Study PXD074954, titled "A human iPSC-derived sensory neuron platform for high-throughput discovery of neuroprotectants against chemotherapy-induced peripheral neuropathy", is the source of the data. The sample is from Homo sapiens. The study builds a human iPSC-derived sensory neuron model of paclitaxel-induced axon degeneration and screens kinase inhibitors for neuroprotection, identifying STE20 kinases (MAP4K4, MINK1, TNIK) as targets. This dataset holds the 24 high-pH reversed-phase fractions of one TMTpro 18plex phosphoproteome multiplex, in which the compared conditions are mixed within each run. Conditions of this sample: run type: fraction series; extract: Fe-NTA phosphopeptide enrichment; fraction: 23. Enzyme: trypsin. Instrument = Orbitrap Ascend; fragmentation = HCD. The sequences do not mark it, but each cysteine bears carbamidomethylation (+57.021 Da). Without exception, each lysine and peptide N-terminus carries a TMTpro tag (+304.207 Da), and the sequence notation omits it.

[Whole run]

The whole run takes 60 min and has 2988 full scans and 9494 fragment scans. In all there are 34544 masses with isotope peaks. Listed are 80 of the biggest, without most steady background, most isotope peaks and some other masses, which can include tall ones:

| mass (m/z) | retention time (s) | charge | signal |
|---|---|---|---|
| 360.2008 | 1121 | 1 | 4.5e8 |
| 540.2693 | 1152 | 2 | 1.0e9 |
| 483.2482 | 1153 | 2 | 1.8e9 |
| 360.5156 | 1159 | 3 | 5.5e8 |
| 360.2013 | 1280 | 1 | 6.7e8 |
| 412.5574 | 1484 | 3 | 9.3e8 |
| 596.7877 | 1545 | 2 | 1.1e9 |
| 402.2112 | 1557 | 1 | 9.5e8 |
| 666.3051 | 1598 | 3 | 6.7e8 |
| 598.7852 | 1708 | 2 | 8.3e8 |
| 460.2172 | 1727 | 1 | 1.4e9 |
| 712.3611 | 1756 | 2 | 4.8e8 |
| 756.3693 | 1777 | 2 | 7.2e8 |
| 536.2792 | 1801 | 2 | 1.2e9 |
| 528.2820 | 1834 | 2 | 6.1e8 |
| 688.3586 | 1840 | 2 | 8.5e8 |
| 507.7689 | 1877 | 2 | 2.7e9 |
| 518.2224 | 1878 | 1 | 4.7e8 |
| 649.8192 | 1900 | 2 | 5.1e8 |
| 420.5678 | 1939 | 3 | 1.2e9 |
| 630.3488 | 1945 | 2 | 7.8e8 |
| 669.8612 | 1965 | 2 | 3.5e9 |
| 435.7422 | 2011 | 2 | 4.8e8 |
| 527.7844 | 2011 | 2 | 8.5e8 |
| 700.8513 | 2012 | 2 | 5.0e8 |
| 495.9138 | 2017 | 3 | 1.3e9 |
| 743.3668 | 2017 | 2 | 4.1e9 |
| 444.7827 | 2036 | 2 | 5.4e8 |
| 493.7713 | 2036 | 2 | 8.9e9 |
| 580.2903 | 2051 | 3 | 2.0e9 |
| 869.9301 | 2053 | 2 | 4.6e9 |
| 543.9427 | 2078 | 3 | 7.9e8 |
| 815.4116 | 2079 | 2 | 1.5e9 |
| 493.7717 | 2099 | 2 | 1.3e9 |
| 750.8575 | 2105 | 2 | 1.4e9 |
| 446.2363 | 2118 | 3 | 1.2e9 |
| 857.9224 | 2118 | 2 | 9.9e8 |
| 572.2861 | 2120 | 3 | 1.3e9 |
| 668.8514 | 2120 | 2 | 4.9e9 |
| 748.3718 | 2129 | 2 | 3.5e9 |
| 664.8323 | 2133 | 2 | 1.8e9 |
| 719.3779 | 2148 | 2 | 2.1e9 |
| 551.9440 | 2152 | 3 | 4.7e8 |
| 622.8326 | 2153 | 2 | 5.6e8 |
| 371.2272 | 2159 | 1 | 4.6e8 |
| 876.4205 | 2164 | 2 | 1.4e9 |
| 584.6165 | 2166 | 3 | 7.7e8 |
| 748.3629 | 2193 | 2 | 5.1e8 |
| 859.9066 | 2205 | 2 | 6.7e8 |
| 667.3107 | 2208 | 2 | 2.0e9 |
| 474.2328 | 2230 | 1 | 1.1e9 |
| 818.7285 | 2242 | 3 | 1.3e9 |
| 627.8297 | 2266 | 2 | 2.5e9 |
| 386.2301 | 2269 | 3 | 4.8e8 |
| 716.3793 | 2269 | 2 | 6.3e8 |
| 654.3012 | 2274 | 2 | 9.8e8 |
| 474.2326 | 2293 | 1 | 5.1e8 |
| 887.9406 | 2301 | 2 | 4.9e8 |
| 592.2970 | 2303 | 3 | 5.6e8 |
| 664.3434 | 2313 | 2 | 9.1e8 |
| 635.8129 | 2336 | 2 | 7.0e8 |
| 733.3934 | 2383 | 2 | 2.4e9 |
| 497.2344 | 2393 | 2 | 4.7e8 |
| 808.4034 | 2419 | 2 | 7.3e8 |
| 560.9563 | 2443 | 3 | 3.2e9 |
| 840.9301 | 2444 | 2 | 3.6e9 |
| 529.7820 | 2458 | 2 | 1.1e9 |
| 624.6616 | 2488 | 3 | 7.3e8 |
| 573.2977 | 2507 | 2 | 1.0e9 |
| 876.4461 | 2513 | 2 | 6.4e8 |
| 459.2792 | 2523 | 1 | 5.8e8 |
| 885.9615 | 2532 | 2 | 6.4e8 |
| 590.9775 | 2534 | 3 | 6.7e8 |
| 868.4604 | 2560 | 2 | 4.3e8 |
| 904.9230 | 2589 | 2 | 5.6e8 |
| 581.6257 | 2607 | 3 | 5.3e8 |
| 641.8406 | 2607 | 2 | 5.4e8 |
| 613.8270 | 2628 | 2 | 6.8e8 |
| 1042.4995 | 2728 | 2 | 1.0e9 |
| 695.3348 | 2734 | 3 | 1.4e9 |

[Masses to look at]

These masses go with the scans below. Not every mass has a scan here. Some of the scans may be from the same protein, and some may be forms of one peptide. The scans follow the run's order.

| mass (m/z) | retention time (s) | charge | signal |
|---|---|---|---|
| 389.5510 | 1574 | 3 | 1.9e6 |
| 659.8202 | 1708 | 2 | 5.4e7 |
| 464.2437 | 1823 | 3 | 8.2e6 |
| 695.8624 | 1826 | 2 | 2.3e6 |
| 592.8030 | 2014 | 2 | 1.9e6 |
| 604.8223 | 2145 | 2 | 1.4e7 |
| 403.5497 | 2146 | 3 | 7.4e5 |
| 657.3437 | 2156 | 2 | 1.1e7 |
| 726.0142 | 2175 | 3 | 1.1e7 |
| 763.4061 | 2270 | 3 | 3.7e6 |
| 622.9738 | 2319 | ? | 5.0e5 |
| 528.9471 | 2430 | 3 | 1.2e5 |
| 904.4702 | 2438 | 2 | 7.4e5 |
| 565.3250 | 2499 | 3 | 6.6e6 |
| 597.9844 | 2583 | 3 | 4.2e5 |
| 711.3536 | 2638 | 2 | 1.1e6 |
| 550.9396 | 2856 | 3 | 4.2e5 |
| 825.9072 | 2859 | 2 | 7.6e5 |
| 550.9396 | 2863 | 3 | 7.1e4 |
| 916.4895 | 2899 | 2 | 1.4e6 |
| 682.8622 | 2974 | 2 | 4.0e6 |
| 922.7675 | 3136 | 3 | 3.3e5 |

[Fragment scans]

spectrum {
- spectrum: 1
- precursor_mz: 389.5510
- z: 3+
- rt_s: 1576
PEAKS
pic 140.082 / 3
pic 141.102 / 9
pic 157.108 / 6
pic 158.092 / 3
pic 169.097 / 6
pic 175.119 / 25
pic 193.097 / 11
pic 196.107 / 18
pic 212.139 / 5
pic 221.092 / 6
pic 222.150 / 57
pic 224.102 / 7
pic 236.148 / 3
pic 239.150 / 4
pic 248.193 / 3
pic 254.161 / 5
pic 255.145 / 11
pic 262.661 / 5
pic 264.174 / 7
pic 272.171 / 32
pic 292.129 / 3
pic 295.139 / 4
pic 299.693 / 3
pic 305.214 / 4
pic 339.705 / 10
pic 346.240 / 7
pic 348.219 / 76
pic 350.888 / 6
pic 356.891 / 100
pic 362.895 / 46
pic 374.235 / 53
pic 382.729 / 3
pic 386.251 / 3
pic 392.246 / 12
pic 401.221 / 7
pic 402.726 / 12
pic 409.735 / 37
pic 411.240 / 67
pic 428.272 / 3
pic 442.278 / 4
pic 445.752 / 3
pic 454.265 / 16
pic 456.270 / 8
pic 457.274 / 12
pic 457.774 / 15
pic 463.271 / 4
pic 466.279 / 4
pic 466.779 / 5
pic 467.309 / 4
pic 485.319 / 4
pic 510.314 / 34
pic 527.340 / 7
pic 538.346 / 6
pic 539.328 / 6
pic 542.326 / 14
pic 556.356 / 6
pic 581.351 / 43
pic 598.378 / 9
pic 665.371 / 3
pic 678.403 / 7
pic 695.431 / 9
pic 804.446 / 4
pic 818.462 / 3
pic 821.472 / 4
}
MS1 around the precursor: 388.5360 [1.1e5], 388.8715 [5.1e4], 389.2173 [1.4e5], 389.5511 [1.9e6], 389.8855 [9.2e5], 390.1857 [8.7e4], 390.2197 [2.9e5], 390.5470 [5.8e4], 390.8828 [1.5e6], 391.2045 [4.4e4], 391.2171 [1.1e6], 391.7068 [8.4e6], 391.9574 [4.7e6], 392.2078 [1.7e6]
Interpretation: S(+79.97)PAVRPR
Match confidence: 0.99
Protein: Microtubule-associated serine/threonine-protein kinase 1 (MAST1, Q9Y2H9)
Assignments: 141.102: int PA-CO, 157.108: y1-H2O, 158.092: y1-NH3, 169.097: int PA, 175.119: y1, 254.161: y2-H2O, 255.145: y2-NH3, 264.174: y4++, 272.171: y2, 299.693: y5++, 305.214: tag ion, 339.705: y6-NH3++, 348.219: y6++, 356.891: p-H3PO4+++, 428.272: y3, 510.314: y4-NH3, 527.340: y4, 542.326: b3-H3PO4, 581.351: y5-NH3, 598.378: y5, 678.403: y6-NH3, 695.431: y6

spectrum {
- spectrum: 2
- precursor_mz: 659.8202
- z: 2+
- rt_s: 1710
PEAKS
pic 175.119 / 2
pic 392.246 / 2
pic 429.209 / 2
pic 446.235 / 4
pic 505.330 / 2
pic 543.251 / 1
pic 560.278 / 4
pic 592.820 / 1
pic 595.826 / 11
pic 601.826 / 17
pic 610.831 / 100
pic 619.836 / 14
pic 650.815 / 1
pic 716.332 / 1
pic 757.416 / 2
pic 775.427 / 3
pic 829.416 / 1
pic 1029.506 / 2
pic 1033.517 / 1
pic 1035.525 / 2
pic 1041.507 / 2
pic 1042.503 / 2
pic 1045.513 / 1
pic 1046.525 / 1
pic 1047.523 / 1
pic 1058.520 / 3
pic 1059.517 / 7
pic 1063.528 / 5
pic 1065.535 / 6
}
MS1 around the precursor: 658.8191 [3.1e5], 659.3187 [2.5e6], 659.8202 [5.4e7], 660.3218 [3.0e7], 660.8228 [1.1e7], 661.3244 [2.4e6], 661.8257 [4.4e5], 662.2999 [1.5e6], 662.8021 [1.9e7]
Interpretation: SLS(+79.97)SNPSSR
Match confidence: 0.55
Alternative assignments: SLSS(+79.97)NPSSR (confidence 0.45)
These differ only in where the modification sits.
Protein: Microtubule-associated serine/threonine-protein kinase 1 (MAST1, Q9Y2H9) (or a close relative)
Assignments, assuming the first: 175.119: y1, 392.246: b1, 429.209: y4-NH3, 446.235: y4, 505.330: b2, 543.251: y5-NH3, 560.278: y5, 610.831: p-H3PO4++, 650.815: p-H2O++, 716.332: y7-H3PO4, 775.427: b5-H3PO4, 829.416: y8-H3PO4

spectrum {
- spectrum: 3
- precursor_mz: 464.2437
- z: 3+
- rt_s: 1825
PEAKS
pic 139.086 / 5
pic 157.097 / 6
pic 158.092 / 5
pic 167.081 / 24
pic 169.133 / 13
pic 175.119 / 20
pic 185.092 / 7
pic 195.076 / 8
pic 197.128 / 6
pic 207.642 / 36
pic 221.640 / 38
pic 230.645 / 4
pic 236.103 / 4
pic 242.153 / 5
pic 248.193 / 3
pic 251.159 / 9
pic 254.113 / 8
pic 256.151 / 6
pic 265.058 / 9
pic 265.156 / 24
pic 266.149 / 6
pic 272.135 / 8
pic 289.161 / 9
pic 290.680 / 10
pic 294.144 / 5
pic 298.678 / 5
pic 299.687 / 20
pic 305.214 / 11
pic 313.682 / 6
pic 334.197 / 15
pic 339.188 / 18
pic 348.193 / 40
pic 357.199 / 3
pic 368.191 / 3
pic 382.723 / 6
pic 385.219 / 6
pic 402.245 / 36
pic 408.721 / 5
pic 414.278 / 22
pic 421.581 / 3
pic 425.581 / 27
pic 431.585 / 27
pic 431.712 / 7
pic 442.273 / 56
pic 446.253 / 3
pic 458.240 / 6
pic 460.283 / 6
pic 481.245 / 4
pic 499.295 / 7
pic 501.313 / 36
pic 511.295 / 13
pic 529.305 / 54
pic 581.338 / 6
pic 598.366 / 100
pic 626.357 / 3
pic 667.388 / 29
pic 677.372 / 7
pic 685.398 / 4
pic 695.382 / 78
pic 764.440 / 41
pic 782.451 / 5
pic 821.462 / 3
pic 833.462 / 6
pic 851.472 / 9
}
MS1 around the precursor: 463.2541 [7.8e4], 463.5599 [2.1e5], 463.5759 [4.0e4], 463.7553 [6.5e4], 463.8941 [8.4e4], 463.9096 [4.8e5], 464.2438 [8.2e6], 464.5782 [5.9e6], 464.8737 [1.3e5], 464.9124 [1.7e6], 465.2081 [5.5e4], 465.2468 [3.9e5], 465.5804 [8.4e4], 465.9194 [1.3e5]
Interpretation: HSPS(+79.97)PVLNR
Match confidence: 0.99
Protein: Spermatogenesis-associated protein 6 (SPATA6, Q9NWH7)
Assignments: 157.097: int SP-CO, 158.092: y1-NH3, 167.081: int SP-H2O, 169.133: int PV-CO, 175.119: y1, 185.092: int SP, 197.128: int PV, 221.640: b1++, 251.159: y4++, 256.151: b2-H2O++, 265.058: int PS(+79.97), 265.156: b2++, 272.135: y2-NH3, 289.161: y2, 299.687: y5++, 305.214: tag ion, 313.682: b3++, 334.197: y6-H3PO4++, 348.193: b4-H3PO4++, 382.723: y7-H3PO4++, 385.219: y3-NH3, 402.245: y3, 414.278: a1, 431.585: p-H3PO4+++, 431.712: y7++, 442.273: b1, 446.253: b6-H3PO4++, 458.240: p-H2O+++, 501.313: y4, 511.295: b2-H2O, 529.305: b2, 581.338: y5-NH3, 598.366: y5, 626.357: b3, 667.388: y6-H3PO4, 695.382: b4-H3PO4, 764.440: y7-H3PO4, 851.472: y8-H3PO4

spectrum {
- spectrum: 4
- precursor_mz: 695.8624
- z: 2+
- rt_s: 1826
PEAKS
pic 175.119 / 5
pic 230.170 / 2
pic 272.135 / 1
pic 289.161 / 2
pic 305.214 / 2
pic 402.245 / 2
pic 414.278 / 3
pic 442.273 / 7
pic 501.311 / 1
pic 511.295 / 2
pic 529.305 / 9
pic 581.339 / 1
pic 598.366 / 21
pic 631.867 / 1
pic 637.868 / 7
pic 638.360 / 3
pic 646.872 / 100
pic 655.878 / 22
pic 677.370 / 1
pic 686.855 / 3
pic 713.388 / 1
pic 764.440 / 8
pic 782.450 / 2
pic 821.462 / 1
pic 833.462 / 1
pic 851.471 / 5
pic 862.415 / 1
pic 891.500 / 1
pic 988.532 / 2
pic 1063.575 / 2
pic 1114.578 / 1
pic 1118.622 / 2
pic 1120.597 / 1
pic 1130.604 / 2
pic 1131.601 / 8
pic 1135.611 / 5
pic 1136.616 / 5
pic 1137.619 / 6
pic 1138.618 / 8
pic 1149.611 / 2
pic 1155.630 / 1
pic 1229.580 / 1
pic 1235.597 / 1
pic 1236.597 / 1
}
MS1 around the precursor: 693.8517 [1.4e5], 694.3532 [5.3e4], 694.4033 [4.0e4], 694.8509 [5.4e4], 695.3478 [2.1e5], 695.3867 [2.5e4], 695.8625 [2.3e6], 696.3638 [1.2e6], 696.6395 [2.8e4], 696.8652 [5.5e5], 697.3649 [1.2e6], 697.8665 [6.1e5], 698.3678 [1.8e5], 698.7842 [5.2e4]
The same neutral mass as scan 3, at another charge and at about the same time. Shared peaks include scan 3's b1, b2, y1, y2, y3, y4 and y5.
Interpretation: HSPS(+79.97)PVLNR
Match confidence: 0.98
Protein: Spermatogenesis-associated protein 6 (SPATA6, Q9NWH7)
Assignments: 175.119: y1, 272.135: y2-NH3, 289.161: y2, 305.214: tag ion, 402.245: y3, 414.278: a1, 442.273: b1, 501.311: y4, 511.295: b2-H2O, 529.305: b2, 581.339: y5-NH3, 598.366: y5, 646.872: p-H3PO4++, 686.855: p-H2O++, 764.440: y7-H3PO4, 851.471: y8-H3PO4, 862.415: y7, 891.500: b6-H3PO4, 1118.622: b8-H3PO4

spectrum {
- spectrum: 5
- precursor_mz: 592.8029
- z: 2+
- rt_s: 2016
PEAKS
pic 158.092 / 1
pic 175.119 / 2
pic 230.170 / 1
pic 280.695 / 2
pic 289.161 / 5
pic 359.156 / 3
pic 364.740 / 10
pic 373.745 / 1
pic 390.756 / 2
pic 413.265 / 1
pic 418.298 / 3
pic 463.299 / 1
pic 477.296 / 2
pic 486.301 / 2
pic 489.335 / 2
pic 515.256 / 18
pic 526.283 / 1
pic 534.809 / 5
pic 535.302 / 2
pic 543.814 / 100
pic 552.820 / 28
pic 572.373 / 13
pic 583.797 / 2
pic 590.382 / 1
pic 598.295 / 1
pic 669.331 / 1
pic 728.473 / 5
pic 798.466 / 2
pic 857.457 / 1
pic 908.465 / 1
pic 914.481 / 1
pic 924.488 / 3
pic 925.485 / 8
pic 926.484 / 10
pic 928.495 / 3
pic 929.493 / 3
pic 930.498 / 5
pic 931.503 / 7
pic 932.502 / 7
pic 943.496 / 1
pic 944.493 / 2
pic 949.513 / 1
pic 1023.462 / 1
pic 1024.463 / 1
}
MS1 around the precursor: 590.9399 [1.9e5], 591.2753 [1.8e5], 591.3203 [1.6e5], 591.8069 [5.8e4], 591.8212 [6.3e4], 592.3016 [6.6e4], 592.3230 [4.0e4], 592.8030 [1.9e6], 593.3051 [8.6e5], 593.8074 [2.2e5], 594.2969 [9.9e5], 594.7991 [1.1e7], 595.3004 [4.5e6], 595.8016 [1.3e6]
Interpretation: LAT(+79.97)PEGGR
Match confidence: 0.99
Protein: Adhesion G protein-coupled receptor A1 (ADGRA1, Q86SQ6)
Assignments: 158.092: y1-NH3, 175.119: y1, 289.161: y3, 418.298: b1, 489.335: b2, 515.256: y5, 543.814: p-H3PO4++, 572.373: b3-H3PO4, 583.797: p-H2O++, 598.295: y6-H3PO4, 669.331: y7-H3PO4, 798.466: b5-H3PO4

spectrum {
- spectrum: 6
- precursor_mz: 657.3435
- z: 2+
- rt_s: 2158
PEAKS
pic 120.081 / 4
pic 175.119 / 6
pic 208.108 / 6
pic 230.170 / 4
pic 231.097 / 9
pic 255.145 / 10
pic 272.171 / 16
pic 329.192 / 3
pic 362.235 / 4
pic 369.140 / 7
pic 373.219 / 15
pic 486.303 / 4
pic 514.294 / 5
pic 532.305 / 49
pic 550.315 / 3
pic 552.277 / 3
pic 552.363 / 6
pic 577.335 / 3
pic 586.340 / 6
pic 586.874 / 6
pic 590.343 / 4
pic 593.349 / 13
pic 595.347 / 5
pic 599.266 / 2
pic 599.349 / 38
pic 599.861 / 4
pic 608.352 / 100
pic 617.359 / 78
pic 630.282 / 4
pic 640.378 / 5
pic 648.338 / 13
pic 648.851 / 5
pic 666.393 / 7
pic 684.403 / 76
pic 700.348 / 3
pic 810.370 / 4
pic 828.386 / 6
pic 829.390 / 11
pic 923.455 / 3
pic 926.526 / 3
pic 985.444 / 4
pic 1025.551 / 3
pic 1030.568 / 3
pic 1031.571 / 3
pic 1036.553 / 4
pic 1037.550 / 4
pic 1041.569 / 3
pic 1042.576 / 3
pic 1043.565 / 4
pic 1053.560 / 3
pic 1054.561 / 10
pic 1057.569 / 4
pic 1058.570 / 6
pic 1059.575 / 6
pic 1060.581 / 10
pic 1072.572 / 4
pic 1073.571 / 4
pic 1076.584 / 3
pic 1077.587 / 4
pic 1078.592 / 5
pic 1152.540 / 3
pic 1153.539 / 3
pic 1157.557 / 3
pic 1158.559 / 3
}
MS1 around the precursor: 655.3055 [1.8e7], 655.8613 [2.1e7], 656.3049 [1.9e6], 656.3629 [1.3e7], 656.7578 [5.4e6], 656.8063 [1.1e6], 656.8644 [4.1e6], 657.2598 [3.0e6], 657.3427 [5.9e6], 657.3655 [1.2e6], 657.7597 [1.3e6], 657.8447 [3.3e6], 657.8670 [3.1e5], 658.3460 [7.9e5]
Interpretation: GST(+79.97)PTLTPR
Match confidence: 0.85
Alternative assignments: GS(+79.97)TPTLTPR (confidence 0.15)
These differ only in where the modification sits.
Protein: RBPJ-interacting and tubulin-associated protein 1 (RITA1, Q96K30)
Assignments, assuming the first: 175.119: y1, 255.145: y2-NH3, 272.171: y2, 362.235: b1, 373.219: y3, 486.303: y4, 532.305: b3-H3PO4, 608.352: p-H3PO4++, 630.282: b3, 648.338: p-H2O++, 666.393: y6-H2O, 684.403: y6, 810.370: b5-H2O, 828.386: b5, 923.455: b6-H2O

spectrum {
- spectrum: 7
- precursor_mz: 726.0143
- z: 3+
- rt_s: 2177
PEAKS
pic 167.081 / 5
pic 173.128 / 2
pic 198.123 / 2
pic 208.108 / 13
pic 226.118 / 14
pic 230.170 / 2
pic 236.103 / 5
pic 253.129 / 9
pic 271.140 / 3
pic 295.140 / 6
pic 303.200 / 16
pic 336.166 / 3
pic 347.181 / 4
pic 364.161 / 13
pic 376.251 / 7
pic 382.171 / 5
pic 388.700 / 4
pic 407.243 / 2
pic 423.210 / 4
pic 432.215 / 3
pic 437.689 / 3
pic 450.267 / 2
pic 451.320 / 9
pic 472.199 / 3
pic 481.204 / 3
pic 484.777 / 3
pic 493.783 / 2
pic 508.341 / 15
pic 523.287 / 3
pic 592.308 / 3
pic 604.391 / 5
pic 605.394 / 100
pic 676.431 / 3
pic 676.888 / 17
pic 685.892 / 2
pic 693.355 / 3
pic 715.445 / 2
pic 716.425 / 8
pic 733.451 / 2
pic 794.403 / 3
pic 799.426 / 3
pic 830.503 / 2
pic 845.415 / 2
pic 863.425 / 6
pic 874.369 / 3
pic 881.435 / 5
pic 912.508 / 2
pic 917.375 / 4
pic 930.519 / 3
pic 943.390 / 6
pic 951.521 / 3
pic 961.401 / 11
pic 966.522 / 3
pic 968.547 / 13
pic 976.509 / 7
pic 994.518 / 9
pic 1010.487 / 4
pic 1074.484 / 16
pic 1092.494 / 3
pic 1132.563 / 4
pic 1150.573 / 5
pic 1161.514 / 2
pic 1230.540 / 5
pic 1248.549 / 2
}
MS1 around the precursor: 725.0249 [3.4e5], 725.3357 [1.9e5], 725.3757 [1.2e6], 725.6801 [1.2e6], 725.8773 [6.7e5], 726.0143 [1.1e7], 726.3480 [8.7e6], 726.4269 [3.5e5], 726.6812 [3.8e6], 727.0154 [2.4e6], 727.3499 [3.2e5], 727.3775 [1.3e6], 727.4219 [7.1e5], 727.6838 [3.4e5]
Interpretation: AM(+15.99)S(+79.97)TTSISS(+79.97)PQPGK
Match confidence: 0.75
Alternative assignments: AM(+15.99)ST(+79.97)TSISS(+79.97)PQPGK (confidence 0.10); AM(+15.99)S(+79.97)TTSIS(+79.97)SPQPGK (confidence 0.05); AM(+15.99)STT(+79.97)SISS(+79.97)PQPGK (confidence 0.05)
These differ only in where the modification sits.
Protein: Drebrin-like protein (DBNL, Q9UJU6)
Assignments, assuming the first: 198.123: int PQ-CO, 226.118: int PQ, 303.200: y3++, 376.251: b1, 407.243: y5-NH3++, 450.267: y6-H3PO4++, 451.320: y1, 493.783: y7-H3PO4++, 508.341: y2, 523.287: b2, 592.308: b3-H3PO4, 605.394: y3, 693.355: y10++, 715.445: y4-H2O, 716.425: y4-NH3, 733.451: y4, 794.403: b5-H3PO4, 830.503: y5, 874.369: b5-H2O, 881.435: b6-H3PO4, 961.401: b6-H2O, 994.518: b7-H3PO4, 1074.484: b7-H2O, 1092.494: b7, 1161.514: b8-H2O, 1248.549: b9-H3PO4

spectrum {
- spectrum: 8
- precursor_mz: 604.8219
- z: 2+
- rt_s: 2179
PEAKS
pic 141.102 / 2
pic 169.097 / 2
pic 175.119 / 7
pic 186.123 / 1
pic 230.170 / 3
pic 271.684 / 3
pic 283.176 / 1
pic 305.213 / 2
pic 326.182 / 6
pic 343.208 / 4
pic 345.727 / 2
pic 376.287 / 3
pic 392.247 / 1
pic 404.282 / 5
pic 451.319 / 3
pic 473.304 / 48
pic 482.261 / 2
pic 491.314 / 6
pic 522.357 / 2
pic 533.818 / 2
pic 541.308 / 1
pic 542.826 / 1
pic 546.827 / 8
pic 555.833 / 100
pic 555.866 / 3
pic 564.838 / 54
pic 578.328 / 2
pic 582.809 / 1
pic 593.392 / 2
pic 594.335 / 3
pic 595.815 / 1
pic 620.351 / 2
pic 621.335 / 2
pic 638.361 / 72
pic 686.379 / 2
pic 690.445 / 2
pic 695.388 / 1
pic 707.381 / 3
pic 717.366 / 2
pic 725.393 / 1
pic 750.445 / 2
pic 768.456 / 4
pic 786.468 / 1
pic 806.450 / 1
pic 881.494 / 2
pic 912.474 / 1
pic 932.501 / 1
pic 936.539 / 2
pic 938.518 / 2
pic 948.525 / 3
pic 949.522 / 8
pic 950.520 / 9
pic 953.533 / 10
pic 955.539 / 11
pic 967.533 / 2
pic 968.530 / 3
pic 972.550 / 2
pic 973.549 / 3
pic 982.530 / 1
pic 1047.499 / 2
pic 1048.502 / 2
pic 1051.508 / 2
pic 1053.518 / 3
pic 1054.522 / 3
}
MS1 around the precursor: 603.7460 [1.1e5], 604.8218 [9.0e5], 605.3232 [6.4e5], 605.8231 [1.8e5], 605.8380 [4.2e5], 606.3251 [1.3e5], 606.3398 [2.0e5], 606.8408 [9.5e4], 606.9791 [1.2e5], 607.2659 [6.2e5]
Interpretation: VS(+79.97)PPTPAR
Match confidence: 0.99
Protein: Histone acetyltransferase KAT8 (KAT8, Q9H7Z6)
Assignments: 141.102: int PA-CO, 169.097: int PA, 175.119: y1, 305.213: tag ion, 326.182: y3-NH3, 343.208: y3, 376.287: a1, 404.282: b1, 473.304: b2-H3PO4, 541.308: y5, 555.833: p-H3PO4++, 595.815: p-H2O++, 620.351: y6-H2O, 621.335: y6-NH3, 638.361: y6, 707.381: y7-H3PO4, 768.456: b5-H3PO4, 936.539: b7-H3PO4

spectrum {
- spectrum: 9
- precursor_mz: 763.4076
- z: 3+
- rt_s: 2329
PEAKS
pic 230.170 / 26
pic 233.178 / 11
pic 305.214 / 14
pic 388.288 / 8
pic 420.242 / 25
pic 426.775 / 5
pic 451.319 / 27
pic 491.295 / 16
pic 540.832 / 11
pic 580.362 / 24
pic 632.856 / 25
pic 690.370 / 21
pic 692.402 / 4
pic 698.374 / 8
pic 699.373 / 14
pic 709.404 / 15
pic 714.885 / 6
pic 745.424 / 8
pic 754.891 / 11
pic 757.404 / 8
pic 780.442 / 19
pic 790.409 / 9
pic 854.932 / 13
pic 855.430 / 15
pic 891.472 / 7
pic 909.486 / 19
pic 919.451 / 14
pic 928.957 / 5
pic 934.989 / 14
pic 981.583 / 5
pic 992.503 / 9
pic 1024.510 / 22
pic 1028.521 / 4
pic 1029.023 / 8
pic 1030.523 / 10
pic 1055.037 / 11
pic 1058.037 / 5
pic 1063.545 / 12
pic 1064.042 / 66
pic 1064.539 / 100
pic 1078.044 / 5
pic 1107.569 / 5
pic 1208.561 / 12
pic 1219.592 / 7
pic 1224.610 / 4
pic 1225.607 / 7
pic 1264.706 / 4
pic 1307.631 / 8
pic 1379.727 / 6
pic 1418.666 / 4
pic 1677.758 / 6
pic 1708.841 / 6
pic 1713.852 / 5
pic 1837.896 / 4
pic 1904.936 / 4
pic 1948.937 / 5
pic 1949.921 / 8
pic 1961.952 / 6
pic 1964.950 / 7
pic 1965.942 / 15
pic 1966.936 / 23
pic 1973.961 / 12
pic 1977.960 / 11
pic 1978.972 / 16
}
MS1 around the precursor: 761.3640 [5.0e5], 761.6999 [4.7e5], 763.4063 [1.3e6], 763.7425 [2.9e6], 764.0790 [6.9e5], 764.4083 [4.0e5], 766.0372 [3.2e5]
Interpretation: DKEVS(-18.01)DDEAEEK
Match confidence: 0.85
Alternative assignments: DKEVSD(-18.01)DEAEEK (confidence 0.05)
These differ only in where the modification sits.
Protein: Heat shock protein HSP 90-alpha (HSP90AA1, P07900)
Assignments, assuming the first: 305.214: tag ion, 420.242: b1, 426.775: b2++, 451.319: y1, 491.295: b3++, 540.832: b4++, 580.362: y2, 632.856: b6++, 690.370: b7++, 709.404: y3, 754.891: b8++, 757.404: p-H2O+++, 780.442: y4, 790.409: b9++, 854.932: b10++, 855.430: b10++ isotope, 891.472: y5-H2O, 909.486: y5, 919.451: b11++, 934.989: y11++, 981.583: b3, 1024.510: y6, 1208.561: y8, 1264.706: b6, 1307.631: y9, 1379.727: b7, 1418.666: y10-H2O, 1708.841: b10, 1837.896: b11

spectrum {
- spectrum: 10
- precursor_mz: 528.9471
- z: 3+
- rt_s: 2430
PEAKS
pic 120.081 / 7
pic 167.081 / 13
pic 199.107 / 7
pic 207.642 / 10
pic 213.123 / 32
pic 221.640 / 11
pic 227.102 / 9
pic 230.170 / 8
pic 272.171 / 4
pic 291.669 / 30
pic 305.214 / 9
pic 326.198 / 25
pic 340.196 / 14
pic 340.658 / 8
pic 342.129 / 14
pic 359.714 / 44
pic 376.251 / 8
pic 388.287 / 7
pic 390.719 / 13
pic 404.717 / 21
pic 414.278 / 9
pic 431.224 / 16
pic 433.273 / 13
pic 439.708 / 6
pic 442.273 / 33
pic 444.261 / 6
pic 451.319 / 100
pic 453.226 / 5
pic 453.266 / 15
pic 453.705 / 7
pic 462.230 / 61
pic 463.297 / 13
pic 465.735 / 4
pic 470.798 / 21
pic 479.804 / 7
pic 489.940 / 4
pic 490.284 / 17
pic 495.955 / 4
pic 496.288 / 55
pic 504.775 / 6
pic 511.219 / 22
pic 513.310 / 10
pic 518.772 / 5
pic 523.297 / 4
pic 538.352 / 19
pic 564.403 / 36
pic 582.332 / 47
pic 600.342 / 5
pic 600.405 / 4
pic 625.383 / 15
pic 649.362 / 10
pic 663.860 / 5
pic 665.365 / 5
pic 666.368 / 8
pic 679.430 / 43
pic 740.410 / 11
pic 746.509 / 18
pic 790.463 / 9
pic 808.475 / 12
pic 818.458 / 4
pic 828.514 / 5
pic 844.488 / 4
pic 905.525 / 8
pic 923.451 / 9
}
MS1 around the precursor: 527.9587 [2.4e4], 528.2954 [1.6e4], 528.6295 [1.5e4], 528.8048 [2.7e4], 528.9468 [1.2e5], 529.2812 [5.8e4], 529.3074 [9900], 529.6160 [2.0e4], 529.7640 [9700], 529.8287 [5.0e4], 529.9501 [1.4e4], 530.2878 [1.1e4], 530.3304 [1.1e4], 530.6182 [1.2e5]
Interpretation: HAS(+79.97)PEDIK
Match confidence: 0.99
Protein: DnaJ homolog subfamily B member 6 (DNAJB6, O75190)
Assignments: 199.107: int PE-CO, 221.640: b1++, 227.102: int PE, 291.669: b3-H3PO4++, 305.214: tag ion, 340.196: b4-H3PO4++, 340.658: b3++, 342.129: int PED, 404.717: b5-H3PO4++, 414.278: a1, 442.273: b1, 444.261: y5-H2O++, 451.319: y1, 453.266: y5++, 453.705: b5++, 462.230: b6-H3PO4++, 496.288: p-H3PO4+++, 511.219: b6++, 513.310: b2, 518.772: b7-H3PO4++, 523.297: y7-H3PO4++, 564.403: y2, 582.332: b3-H3PO4, 679.430: y3, 790.463: y4-H2O, 808.475: y4, 905.525: y5, 923.451: b6-H3PO4

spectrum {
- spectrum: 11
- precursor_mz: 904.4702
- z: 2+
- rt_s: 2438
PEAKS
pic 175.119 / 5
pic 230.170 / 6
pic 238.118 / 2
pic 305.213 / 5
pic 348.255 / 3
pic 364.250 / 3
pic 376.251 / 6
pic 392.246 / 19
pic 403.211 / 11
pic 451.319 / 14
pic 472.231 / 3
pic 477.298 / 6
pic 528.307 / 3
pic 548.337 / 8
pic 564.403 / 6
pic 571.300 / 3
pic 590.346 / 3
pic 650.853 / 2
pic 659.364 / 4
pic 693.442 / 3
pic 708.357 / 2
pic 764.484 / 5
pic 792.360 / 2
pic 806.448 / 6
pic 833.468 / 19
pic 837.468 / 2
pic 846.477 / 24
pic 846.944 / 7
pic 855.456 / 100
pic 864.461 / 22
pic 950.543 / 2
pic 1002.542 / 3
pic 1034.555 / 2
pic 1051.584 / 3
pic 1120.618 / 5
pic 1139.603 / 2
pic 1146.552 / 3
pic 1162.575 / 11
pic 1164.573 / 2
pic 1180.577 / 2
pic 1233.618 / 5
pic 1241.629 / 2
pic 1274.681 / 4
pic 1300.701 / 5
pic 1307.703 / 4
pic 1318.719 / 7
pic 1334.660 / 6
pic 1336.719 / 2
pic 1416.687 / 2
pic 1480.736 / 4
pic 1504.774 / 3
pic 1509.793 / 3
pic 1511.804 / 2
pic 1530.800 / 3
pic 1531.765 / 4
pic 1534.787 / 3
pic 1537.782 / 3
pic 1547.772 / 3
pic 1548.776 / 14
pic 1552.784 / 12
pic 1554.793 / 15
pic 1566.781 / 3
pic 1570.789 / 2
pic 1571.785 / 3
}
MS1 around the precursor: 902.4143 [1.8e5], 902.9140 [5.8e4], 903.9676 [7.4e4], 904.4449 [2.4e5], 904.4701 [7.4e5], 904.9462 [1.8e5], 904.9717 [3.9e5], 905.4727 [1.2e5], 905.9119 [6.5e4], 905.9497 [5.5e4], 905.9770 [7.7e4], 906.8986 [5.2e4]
Interpretation: SPTS(+79.97)TGEAELK
Match confidence: 0.95
Protein: MAP/microtubule affinity-regulating kinase 4 (MARK4, Q96L34)
Assignments: 305.213: tag ion, 364.250: a1, 392.246: b1, 451.319: y1, 564.403: y2, 590.346: b3, 659.364: b4-H3PO4, 693.442: y3, 764.484: y4, 950.543: y6, 1034.555: y7-NH3, 1051.584: y7, 1120.618: y8-H3PO4, 1146.552: b9-H3PO4, 1318.719: y10-H3PO4, 1416.687: y10

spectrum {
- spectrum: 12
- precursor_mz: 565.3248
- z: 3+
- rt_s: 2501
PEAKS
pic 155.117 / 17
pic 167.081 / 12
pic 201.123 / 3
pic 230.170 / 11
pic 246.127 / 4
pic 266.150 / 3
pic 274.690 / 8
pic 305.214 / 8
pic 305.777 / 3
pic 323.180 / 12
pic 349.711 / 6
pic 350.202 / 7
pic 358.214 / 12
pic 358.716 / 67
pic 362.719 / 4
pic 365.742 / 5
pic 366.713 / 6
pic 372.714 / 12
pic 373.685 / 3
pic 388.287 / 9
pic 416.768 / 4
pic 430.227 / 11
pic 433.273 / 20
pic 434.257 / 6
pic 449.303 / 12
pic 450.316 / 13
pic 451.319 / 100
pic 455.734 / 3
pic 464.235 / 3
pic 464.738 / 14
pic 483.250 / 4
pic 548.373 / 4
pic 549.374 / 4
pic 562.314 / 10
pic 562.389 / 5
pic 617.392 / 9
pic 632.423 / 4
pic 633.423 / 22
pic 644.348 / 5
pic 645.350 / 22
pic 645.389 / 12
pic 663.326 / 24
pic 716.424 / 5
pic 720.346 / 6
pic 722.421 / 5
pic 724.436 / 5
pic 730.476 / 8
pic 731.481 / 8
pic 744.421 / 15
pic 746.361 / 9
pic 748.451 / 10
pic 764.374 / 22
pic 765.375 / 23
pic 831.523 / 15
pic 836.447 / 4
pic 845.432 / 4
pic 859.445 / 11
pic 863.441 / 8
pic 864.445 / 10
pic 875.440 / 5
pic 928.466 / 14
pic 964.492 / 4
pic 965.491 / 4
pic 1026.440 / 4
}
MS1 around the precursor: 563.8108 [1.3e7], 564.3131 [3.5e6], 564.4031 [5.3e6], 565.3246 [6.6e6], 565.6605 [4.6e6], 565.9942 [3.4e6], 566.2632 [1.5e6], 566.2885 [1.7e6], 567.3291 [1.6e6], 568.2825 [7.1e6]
Interpretation: ENDTVTIS(-18.01)PK
Match confidence: 0.90
Protein: Transcription factor 20 (TCF20, Q9UGU0)
Assignments: 274.690: y2++, 305.214: tag ion, 365.742: y4++, 434.257: b1, 451.319: y1, 548.373: y2, 617.392: y3, 663.326: b3, 730.476: y4, 746.361: b4-H2O, 764.374: b4, 831.523: y5, 845.432: b5-H2O, 863.441: b5, 964.492: b6, 965.491: b6 isotope

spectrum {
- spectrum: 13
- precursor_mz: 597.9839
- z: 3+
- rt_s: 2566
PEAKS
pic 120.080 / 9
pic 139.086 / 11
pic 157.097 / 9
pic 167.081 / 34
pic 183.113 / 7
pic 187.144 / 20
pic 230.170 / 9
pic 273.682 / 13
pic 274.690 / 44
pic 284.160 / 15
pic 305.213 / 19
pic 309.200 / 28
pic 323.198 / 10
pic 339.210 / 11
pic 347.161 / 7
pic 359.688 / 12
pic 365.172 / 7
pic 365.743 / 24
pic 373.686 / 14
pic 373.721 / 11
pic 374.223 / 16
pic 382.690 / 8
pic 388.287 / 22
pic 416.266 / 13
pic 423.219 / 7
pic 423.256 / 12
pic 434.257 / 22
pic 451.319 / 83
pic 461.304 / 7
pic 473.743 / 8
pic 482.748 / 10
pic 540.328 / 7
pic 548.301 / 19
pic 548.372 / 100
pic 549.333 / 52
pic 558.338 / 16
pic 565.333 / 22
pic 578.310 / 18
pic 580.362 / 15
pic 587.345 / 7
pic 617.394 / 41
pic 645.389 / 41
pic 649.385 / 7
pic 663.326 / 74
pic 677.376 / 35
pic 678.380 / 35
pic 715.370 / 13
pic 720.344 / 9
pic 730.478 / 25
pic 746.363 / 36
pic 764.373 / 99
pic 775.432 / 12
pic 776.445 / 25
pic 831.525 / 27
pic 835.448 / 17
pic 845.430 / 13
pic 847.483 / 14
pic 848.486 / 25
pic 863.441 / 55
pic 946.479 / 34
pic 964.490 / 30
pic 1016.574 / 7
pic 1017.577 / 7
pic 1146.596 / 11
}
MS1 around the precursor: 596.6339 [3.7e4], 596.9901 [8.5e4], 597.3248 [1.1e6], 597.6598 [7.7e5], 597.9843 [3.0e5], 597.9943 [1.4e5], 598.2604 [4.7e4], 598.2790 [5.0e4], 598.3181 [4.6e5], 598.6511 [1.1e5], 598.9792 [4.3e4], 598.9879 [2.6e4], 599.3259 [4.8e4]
Relative to scan 12, this peptide measures about 97.98 Da heavier. Shared peaks include that scan's b1, b3, b4, b5, b6, y1, y2 and y2++. Moved by the same mass: scan 12's y3 to 715.370.
Interpretation: ENDTVTIS(+79.97)PK
Match confidence: 0.99
Protein: Transcription factor 20 (TCF20, Q9UGU0)
Assignments: 274.690: y2++, 305.213: tag ion, 309.200: y3-H3PO4++, 365.743: y4-H3PO4++, 416.266: y5-H3PO4++, 434.257: b1, 451.319: y1, 548.301: b2, 548.372: y2, 617.394: y3-H3PO4, 663.326: b3, 715.370: y3, 730.478: y4-H3PO4, 746.363: b4-H2O, 764.373: b4, 831.525: y5-H3PO4, 835.448: a5, 845.430: b5-H2O, 863.441: b5, 946.479: b6-H2O, 964.490: b6, 1146.596: b8-H3PO4

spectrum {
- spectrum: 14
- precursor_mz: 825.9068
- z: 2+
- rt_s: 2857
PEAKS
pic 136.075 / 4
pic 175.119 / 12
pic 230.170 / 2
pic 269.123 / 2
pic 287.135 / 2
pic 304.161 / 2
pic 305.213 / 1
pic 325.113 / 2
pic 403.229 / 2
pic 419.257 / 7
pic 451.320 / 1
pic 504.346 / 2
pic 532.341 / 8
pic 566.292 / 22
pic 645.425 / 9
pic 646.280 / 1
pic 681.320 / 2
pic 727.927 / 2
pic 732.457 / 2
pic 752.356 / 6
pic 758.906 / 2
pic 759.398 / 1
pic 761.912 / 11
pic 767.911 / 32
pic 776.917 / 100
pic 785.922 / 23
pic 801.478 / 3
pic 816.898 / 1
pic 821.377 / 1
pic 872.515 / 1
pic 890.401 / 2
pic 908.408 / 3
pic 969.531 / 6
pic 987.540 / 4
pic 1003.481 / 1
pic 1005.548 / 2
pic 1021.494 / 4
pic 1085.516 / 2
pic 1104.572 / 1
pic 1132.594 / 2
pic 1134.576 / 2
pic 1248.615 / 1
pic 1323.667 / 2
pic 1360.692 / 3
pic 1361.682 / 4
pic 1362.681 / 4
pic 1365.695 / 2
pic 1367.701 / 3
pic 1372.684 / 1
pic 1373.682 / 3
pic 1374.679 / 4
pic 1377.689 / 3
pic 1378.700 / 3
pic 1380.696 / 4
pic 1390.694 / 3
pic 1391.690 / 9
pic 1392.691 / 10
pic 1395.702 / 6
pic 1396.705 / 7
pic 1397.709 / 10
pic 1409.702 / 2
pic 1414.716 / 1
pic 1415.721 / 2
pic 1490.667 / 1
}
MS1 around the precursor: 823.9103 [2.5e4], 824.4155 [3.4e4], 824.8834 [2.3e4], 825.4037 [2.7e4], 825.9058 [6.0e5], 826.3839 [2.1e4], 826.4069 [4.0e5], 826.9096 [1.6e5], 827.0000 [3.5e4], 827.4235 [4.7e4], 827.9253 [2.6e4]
Interpretation: NILSS(+79.97)ADYVER
Match confidence: 0.98
Protein: Syntaxin-4 (STX4, Q12846)
Assignments: 136.075: Y immonium, 175.119: y1, 287.135: y2-NH3, 304.161: y2, 305.213: tag ion, 403.229: y3, 419.257: b1, 504.346: a2, 532.341: b2, 566.292: y4, 645.425: b3, 681.320: y5, 732.457: b4, 752.356: y6, 776.917: p-H3PO4++, 801.478: b5-H3PO4, 816.898: p-H2O++, 821.377: y7-H3PO4, 872.515: b6-H3PO4, 908.408: y8-H3PO4, 987.540: b7-H3PO4, 1021.494: y9-H3PO4, 1085.516: b7, 1134.576: y10-H3PO4

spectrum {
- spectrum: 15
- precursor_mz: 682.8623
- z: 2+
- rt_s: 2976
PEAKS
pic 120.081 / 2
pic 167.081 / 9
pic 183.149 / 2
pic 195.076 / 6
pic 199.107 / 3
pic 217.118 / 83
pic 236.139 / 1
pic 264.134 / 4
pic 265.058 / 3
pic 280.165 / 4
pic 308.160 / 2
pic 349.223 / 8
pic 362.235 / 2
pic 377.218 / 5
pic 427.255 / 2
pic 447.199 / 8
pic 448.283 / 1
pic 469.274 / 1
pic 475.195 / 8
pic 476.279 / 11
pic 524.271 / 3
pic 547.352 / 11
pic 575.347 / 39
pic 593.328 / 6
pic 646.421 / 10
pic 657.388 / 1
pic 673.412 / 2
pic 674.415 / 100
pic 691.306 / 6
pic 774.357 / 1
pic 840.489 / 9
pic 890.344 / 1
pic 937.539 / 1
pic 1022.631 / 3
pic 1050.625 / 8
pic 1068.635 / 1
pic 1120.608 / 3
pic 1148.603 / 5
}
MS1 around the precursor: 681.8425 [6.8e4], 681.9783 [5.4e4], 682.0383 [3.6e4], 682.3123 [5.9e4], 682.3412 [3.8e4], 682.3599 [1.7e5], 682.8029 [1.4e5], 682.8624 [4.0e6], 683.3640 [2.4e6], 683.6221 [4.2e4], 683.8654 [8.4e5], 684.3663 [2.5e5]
Interpretation: GNVVPS(+79.97)PLPT
Match confidence: 0.99
Protein: Calcium-regulated heat-stable protein 1 (CARHSP1, Q9Y2V2)
Assignments: 199.107: y2-H2O, 217.118: y2, 265.058: int PS(+79.97), 362.235: b1, 427.255: y4, 448.283: a2, 475.195: int PS(+79.97)PL, 476.279: b2, 547.352: a3, 575.347: b3, 593.328: y6-H3PO4, 646.421: a4, 657.388: b4-NH3, 674.415: b4, 691.306: y6, 840.489: b6-H3PO4, 937.539: b7-H3PO4, 1050.625: b8-H3PO4, 1120.608: a8, 1148.603: b8

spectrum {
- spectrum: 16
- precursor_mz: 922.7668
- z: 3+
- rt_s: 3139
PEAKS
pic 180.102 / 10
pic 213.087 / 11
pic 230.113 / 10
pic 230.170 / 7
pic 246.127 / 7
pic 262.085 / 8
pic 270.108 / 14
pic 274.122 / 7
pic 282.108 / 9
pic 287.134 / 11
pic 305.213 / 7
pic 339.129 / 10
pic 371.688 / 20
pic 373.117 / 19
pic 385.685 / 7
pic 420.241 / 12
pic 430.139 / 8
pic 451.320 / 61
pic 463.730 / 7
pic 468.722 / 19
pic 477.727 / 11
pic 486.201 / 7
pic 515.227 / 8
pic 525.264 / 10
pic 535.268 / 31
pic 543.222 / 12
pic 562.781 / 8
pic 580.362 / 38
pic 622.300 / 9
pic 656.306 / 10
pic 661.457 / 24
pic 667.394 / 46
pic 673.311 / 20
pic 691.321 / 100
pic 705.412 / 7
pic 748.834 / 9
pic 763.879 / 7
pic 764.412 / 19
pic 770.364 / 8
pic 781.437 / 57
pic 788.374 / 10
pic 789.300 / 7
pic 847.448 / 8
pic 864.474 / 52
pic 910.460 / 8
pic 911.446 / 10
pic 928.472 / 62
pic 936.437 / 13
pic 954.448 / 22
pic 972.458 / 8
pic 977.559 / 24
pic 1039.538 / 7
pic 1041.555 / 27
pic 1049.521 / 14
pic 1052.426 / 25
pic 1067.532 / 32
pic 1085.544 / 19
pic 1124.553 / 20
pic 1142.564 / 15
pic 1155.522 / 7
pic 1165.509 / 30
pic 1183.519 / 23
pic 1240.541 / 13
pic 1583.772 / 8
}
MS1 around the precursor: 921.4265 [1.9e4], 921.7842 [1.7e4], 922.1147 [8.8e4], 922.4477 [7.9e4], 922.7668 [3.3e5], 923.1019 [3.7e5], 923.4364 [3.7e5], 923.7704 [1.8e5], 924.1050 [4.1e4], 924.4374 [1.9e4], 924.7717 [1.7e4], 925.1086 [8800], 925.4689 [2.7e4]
Interpretation: DDSS(+79.97)PPSLGPDCLIM(+15.99)NSEK
Match confidence: 0.98
Protein: PR domain zinc finger protein 2 (PRDM2, Q13029)
Assignments: 213.087: int PD, 246.127: int CL-CO, 262.085: int M(+15.99)N, 270.108: int GPD, 274.122: int CL, 305.213: tag ion, 373.117: int PDC, 420.241: b1, 430.139: int GPDC, 451.320: y1, 486.201: int PDCL, 535.268: b2, 580.362: y2, 622.300: b3, 667.394: y3, 691.321: b4-H3PO4, 763.879: y10++, 764.412: y4-NH3, 781.437: y4, 788.374: b5-H3PO4, 789.300: b4, 864.474: y5-CH4SO, 910.460: y5-H2O, 911.446: y5-NH3, 928.472: y5, 972.458: b7-H3PO4, 977.559: y6-CH4SO, 1041.555: y6, 1052.426: b7-H2O, 1067.532: y17-H3PO4++, 1085.544: b8-H3PO4, 1142.564: b9-H3PO4, 1155.522: a8, 1165.509: b8-H2O, 1183.519: b8, 1240.541: b9, 1583.772: y11

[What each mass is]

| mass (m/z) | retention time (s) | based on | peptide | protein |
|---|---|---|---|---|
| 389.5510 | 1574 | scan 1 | S(+79.97)PAVRPR | MAST1 |
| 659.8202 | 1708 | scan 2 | SLS(+79.97)SNPSSR (site uncertain) | MAST1 (or a close relative) |
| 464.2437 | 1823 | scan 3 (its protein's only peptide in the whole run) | HSPS(+79.97)PVLNR | SPATA6 (rests on one peptide) |
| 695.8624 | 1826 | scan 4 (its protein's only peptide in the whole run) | HSPS(+79.97)PVLNR | SPATA6 (rests on one peptide) |
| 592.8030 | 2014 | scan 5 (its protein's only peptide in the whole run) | LAT(+79.97)PEGGR | ADGRA1 (rests on one peptide) |
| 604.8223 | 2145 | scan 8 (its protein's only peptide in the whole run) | VS(+79.97)PPTPAR | KAT8 (rests on one peptide) |
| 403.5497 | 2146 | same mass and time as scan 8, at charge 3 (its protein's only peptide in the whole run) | VS(+79.97)PPTPAR | KAT8 (rests on one peptide) |
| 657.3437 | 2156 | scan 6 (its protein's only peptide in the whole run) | GST(+79.97)PTLTPR (site uncertain) | RITA1 (rests on one peptide) |
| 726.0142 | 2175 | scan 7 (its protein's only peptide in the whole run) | AM(+15.99)S(+79.97)TTSISS(+79.97)PQPGK (site uncertain) | DBNL (rests on one peptide) |
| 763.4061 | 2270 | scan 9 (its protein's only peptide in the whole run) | DKEVS(-18.01)DDEAEEK (site uncertain) | HSP90AA1 (rests on one peptide) |
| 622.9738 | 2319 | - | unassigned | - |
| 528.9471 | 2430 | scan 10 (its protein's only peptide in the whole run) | HAS(+79.97)PEDIK | DNAJB6 (rests on one peptide) |
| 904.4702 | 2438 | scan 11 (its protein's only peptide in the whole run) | SPTS(+79.97)TGEAELK | MARK4 (rests on one peptide) |
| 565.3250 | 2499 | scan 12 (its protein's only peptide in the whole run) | ENDTVTIS(-18.01)PK | TCF20 (rests on one peptide) |
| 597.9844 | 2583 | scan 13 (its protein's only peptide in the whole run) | ENDTVTIS(+79.97)PK | TCF20 (rests on one peptide) |
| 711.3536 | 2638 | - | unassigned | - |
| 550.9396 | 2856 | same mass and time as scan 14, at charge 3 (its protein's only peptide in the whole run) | NILSS(+79.97)ADYVER | STX4 (rests on one peptide) |
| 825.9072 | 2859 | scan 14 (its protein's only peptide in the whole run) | NILSS(+79.97)ADYVER | STX4 (rests on one peptide) |
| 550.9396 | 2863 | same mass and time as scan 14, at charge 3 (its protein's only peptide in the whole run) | NILSS(+79.97)ADYVER | STX4 (rests on one peptide) |
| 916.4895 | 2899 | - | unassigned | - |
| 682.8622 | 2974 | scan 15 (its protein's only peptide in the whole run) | GNVVPS(+79.97)PLPT | CARHSP1 (rests on one peptide) |
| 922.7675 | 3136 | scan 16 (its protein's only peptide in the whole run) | DDSS(+79.97)PPSLGPDCLIM(+15.99)NSEK | PRDM2 (rests on one peptide) |

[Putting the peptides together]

- Scans 1 and 2: 2 peptides of Microtubule-associated serine/threonine-protein kinase 1 (MAST1, Q9Y2H9). These scans cover residues 152-158 and 941-949 of its 1570 residues. 1 of the peptides could also come from a close relative.